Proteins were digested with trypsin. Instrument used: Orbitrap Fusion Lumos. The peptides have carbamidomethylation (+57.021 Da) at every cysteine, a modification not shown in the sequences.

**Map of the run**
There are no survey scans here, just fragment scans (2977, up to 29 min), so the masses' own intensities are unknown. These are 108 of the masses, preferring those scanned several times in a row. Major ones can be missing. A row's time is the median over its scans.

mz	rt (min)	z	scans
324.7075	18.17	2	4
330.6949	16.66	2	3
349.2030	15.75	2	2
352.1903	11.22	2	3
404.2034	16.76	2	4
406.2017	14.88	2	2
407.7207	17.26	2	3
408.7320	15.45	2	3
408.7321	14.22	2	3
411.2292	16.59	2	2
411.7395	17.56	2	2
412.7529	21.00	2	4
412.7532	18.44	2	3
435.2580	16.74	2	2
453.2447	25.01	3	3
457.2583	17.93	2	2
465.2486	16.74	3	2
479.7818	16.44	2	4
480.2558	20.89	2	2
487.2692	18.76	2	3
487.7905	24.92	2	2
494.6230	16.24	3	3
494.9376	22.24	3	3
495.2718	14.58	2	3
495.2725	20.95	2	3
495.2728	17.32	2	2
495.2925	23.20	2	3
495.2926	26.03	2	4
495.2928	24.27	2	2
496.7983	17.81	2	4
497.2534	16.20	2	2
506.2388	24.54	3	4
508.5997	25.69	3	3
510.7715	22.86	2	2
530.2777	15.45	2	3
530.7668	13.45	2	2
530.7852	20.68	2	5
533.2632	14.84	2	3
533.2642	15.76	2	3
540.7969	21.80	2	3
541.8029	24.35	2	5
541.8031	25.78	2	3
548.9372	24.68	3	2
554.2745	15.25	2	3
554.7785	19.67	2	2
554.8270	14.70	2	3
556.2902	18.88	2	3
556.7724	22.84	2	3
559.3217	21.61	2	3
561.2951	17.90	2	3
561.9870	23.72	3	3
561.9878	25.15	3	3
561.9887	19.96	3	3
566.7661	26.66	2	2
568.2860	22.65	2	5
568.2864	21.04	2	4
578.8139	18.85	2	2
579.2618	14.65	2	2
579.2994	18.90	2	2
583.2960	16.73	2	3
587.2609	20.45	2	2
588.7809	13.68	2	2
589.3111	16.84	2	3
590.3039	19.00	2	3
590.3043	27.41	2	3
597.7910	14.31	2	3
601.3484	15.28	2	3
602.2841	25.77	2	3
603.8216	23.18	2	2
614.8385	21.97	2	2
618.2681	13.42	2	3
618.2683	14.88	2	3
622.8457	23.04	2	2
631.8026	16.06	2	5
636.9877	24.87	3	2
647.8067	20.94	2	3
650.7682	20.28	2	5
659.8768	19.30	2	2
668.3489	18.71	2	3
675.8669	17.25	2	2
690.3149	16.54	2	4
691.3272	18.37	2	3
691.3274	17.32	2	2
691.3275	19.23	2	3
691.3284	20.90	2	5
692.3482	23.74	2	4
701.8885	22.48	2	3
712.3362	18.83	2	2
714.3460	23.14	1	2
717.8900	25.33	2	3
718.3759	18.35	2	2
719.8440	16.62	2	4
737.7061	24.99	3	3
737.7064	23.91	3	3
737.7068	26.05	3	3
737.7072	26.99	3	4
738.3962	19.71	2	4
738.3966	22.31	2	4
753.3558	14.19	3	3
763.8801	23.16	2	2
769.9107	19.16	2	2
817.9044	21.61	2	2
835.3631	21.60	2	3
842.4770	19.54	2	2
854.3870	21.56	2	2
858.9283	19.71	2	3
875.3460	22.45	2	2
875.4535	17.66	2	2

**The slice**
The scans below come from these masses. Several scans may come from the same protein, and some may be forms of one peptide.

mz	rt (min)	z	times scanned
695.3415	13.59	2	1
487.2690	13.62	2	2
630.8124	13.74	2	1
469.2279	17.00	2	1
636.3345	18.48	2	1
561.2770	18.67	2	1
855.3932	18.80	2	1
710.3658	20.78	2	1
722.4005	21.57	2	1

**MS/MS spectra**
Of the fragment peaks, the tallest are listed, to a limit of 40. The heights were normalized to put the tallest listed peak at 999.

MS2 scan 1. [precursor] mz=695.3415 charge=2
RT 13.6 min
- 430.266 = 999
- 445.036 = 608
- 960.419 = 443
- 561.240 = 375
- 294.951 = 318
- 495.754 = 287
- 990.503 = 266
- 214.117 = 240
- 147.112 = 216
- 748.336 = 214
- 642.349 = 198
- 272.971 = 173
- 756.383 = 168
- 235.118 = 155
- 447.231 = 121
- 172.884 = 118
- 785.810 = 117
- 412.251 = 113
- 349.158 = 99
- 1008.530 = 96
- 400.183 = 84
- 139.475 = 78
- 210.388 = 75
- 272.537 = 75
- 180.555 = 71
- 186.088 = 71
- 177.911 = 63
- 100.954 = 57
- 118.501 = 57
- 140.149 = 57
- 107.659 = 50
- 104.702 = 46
Interpreted peaks:
147.11: y1 +K
430.27: y4 +PSV
642.35: y6 +PD
756.38: y7 +N
447.23: y8^2+ +H
990.50: y9 +P
495.75: y9^2+
214.12: b2 +VN
400.18: b4 +AD
748.34: b7 +PHN
960.42: b9 +PD
412.25: y4-18
186.09: int NA
235.12: int PH
561.24: int PHNPD
Possible peptides:
#1 VNADPHNPDPSVK (prob. 99%)

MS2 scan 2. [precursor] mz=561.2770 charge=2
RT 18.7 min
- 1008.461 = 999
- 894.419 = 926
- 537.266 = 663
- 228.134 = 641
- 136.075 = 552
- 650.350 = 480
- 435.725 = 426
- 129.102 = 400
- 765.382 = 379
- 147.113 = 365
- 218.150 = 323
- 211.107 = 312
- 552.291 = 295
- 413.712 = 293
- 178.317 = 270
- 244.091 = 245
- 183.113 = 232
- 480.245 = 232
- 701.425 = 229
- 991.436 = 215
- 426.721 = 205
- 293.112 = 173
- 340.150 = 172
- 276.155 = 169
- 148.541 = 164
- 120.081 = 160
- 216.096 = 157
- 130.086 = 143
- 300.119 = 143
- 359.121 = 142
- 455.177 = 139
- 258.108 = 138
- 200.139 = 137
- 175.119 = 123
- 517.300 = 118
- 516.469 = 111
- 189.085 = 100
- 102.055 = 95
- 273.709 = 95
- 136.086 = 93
Interpreted peaks:
147.11: y1 +K
276.16: y2 +E
480.25: y4 +GF
537.27: y5 +G
650.35: y6 +L
765.38: y7 +D
894.42: y8 +E
1008.46: y9 +N
228.13: b2 +IN
129.10: y1-18
130.09: y1-17
991.44: y9-17
211.11: b2-17
340.15: b3-17
455.18: b4-17
200.14: a2
216.10: int NE-28
244.09: int NE
359.12: int NED
102.06: immonium E
120.08: immonium F
Possible peptides:
#1 INEDLGGFEK (prob. 99%)

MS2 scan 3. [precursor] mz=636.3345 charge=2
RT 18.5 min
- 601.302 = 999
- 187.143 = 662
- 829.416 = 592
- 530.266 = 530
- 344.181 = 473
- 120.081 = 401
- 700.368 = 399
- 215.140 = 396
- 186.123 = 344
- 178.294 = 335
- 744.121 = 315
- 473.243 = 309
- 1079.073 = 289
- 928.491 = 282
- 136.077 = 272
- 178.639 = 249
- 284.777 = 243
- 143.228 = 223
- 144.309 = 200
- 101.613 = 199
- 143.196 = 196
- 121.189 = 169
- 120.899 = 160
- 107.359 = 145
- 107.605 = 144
Interpreted peaks:
473.24: y5
530.27: y6 +G
601.30: y7 +A
700.37: y8 +V
829.42: y9 +E
928.49: y10 +V
215.14: b2 +TL
344.18: b3 +E
187.14: a2
Possible peptides:
#1 TLEVEVAGPGSGR (prob. 99%)

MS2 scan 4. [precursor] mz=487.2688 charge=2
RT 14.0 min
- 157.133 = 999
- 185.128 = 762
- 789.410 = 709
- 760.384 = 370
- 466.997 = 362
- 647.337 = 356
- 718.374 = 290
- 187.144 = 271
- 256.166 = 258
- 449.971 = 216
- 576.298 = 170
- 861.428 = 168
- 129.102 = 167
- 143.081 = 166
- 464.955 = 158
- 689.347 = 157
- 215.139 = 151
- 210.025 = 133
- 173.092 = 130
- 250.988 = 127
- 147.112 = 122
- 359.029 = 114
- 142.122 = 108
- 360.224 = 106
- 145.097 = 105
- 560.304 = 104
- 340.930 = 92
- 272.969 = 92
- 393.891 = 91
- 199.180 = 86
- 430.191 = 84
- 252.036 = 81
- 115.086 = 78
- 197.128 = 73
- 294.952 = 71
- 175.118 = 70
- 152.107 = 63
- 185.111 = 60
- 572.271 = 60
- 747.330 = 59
Interpreted peaks:
147.11: y1 +K
360.22: y4 +AAA
576.30: y6 +TD
647.34: y7 +A
718.37: y8 +A
789.41: y9 +A
185.13: b2 +AL
256.17: b3 +A
129.10: y1-18
157.13: a2
115.09: int AA-28
143.08: int AA
145.10: int AT-28
173.09: int AT
Possible peptides:
#1 ALAAATDAAAK (prob. 99%)

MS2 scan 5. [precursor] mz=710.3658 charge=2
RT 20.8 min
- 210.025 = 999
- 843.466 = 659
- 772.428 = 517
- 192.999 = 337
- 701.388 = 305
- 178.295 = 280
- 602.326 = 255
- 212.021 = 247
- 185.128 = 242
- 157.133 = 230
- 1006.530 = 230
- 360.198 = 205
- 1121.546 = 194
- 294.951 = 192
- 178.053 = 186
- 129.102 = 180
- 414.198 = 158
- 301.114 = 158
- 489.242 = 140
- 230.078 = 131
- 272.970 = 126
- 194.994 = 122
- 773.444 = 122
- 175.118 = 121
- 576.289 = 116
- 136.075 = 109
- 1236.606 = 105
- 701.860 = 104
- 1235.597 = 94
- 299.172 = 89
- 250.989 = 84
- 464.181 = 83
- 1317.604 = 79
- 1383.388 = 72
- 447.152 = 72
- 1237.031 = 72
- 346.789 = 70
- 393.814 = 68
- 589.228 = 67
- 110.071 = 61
Interpreted peaks:
175.12: y1 +R
360.20: y3 +GQ
489.24: y4 +E
602.33: y5 +I
701.39: y6 +V
772.43: y7 +A
843.47: y8 +A
1006.53: y9 +Y
1121.55: y10 +D
1235.60: y11 +N
185.13: b2 +IA
299.17: b3 +N
414.20: b4 +D
157.13: a2
230.08: int ND
301.11: int AND
136.08: immonium Y
1236.61: y11 13C
Possible peptides:
#1 IANDYAAVIEGQR (prob. 99%)

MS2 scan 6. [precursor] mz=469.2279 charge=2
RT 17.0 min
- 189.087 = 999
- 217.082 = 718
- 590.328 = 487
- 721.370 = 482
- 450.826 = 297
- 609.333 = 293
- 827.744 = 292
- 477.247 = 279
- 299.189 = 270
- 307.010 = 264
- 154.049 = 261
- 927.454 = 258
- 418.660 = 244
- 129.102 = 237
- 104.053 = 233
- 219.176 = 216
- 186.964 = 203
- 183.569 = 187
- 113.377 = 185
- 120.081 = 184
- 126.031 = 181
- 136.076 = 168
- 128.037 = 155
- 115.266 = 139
Interpreted peaks:
477.25: y5
590.33: y6 +L
721.37: y7 +M
217.08: b2 +SE
129.10: y1-18
189.09: a2
104.05: immonium M
Possible peptides:
#1 SEMLGAMAK (prob. 80%)
#2 anything else (prob. 20%)

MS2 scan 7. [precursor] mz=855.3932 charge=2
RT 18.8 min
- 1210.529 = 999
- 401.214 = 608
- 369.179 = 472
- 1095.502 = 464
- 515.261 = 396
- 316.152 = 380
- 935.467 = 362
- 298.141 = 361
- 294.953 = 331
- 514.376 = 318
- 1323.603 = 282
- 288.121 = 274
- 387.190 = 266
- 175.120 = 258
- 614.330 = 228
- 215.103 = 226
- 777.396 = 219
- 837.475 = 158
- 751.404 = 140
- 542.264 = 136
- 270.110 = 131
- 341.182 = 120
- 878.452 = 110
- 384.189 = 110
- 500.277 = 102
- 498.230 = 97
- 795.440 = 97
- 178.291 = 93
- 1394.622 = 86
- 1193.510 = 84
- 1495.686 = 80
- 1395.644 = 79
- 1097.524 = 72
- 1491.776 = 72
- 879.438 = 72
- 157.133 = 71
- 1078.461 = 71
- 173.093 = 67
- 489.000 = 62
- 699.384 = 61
Interpreted peaks:
175.12: y1 +R
401.21: y3 +PE
515.26: y4 +N
614.33: y5 +V
777.40: y6 +Y
878.45: y7 +T
935.47: y8 +G
1095.50: y9 +C
1210.53: y10 +D
1323.60: y11 +I
1394.62: y12 +A
1495.69: y13 +T
215.10: b2 +VD
316.15: b3 +T
387.19: b4 +A
500.28: b5 +I
384.19: y3-17
498.23: y4-17
1193.51: y10-17
298.14: b3-18
369.18: b4-18
1078.46: b10-18
173.09: int TA
270.11: int DTA-18
288.12: int DTA
Possible peptides:
#1 VDTAIDCGTYVNPER (prob. 99%)

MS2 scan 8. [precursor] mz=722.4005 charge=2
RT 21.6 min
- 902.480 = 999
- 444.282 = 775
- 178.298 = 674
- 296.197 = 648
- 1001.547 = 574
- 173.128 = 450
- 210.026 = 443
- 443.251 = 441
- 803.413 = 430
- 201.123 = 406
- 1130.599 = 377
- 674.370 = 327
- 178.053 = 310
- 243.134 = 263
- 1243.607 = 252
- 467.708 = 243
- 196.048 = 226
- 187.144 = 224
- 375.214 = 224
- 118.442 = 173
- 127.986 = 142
Interpreted peaks:
444.28: y4
674.37: y6 +TE
803.41: y7 +E
902.48: y8 +V
1001.55: y9 +V
1130.60: y10 +E
201.12: b2 +VT
443.25: b4 +LE
296.20: b3-18
173.13: a2
243.13: int LE
Possible peptides:
#1 VTLEVVETEPVTK (prob. 99%)

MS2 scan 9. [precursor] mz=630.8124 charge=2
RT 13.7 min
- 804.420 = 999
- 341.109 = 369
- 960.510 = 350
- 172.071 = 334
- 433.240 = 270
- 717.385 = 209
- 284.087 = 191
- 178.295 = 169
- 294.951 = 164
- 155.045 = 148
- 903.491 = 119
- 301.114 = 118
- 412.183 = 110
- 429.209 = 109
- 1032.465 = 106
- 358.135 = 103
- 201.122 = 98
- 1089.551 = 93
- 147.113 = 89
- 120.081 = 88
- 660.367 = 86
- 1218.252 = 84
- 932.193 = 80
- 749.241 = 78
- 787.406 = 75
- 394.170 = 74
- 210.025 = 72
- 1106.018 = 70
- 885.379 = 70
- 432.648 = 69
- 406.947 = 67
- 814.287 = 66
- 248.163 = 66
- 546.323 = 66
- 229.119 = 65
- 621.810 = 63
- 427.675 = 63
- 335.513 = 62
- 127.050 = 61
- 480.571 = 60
Interpreted peaks:
147.11: y1 +K
248.16: y2 +T
433.24: y4 +GQ
546.32: y5 +I
660.37: y6 +N
717.39: y7 +G
804.42: y8 +S
903.49: y9 +V
960.51: y10 +G
1089.55: y11 +E
172.07: b2 +GN
301.11: b3 +E
358.14: b4 +G
155.05: b2-17
284.09: b3-17
341.11: b4-17
621.81: p-18^2+
Possible peptides:
#1 GNEGVSGNIGQTK (prob. 99%)

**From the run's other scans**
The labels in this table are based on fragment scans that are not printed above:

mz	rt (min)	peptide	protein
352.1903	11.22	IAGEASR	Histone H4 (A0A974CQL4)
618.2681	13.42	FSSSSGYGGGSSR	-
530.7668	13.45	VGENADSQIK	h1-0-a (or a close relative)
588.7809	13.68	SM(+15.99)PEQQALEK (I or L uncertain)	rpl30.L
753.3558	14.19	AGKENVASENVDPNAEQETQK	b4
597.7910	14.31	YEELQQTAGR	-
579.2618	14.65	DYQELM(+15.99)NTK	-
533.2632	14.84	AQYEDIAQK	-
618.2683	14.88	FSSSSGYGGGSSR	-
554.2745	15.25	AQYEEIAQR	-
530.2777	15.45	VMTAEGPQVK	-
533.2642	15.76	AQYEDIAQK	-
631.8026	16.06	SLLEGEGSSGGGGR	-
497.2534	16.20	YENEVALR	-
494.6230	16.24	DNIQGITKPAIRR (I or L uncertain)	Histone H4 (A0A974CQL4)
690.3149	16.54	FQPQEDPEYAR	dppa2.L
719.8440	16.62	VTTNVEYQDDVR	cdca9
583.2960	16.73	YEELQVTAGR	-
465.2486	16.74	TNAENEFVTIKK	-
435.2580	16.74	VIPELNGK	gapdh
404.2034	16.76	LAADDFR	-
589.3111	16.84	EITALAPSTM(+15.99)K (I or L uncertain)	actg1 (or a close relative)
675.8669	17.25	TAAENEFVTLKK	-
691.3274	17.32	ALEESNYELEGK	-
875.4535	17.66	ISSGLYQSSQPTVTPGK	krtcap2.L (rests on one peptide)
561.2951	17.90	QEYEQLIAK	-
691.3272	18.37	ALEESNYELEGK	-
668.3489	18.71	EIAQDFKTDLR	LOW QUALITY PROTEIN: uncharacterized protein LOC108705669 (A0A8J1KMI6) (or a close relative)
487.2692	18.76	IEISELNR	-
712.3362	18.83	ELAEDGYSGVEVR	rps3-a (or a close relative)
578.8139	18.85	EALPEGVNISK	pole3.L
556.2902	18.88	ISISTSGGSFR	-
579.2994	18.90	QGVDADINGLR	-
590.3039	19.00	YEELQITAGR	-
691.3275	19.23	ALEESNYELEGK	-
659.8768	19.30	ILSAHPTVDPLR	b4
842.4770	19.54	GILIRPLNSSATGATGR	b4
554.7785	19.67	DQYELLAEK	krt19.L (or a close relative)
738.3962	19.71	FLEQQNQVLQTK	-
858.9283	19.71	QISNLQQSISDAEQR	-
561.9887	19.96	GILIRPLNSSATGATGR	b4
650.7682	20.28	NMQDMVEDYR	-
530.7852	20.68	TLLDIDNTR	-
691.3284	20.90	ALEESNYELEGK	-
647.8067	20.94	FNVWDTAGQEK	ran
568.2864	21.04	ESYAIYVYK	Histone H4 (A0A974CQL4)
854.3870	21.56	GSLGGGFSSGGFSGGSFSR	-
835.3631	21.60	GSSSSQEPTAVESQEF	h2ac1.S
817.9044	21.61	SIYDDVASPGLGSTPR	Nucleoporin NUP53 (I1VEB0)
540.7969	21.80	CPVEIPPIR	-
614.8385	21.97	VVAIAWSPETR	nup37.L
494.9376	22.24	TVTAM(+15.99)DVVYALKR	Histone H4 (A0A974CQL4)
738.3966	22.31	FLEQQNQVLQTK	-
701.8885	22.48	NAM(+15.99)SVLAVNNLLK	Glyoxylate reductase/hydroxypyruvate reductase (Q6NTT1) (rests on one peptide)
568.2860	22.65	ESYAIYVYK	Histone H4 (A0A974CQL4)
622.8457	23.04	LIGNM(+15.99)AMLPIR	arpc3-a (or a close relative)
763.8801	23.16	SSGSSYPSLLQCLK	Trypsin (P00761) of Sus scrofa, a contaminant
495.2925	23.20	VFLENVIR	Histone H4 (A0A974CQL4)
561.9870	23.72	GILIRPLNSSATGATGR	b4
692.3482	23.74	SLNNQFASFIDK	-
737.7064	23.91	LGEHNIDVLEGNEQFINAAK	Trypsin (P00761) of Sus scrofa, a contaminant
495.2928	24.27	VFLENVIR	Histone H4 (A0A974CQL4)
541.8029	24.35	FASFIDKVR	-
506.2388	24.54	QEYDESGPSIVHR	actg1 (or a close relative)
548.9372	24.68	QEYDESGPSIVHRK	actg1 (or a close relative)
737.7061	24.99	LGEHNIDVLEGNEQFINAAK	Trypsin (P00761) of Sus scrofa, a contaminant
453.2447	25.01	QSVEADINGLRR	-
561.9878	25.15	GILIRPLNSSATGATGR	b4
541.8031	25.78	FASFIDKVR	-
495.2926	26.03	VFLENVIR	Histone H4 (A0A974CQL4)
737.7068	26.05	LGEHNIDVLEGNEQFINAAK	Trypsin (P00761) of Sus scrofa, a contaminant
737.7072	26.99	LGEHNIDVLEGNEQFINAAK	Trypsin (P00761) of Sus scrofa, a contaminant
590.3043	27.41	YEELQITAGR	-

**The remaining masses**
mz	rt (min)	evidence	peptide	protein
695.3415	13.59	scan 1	VNADPHNPDPSVK	-
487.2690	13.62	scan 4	ALAAATDAAAK	-
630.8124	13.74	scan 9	GNEGVSGNIGQTK	-
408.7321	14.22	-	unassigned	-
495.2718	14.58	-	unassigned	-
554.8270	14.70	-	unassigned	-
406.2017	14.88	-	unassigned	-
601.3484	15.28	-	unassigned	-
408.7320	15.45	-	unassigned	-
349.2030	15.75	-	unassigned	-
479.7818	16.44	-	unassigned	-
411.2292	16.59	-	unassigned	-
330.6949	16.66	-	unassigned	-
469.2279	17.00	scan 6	SEMLGAMAK (uncertain)	-
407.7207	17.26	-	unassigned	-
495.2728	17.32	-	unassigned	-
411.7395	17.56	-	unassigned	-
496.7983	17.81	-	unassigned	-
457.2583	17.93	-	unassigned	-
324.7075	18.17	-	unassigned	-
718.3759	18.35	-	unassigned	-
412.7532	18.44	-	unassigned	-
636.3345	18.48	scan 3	TLEVEVAGPGSGR	-
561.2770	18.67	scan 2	INEDLGGFEK	-
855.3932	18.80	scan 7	VDTAIDCGTYVNPER	-
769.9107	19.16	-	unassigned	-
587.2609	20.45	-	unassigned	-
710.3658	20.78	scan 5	IANDYAAVIEGQR	-
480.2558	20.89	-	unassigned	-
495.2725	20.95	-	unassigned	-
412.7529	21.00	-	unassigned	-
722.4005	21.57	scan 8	VTLEVVETEPVTK	-
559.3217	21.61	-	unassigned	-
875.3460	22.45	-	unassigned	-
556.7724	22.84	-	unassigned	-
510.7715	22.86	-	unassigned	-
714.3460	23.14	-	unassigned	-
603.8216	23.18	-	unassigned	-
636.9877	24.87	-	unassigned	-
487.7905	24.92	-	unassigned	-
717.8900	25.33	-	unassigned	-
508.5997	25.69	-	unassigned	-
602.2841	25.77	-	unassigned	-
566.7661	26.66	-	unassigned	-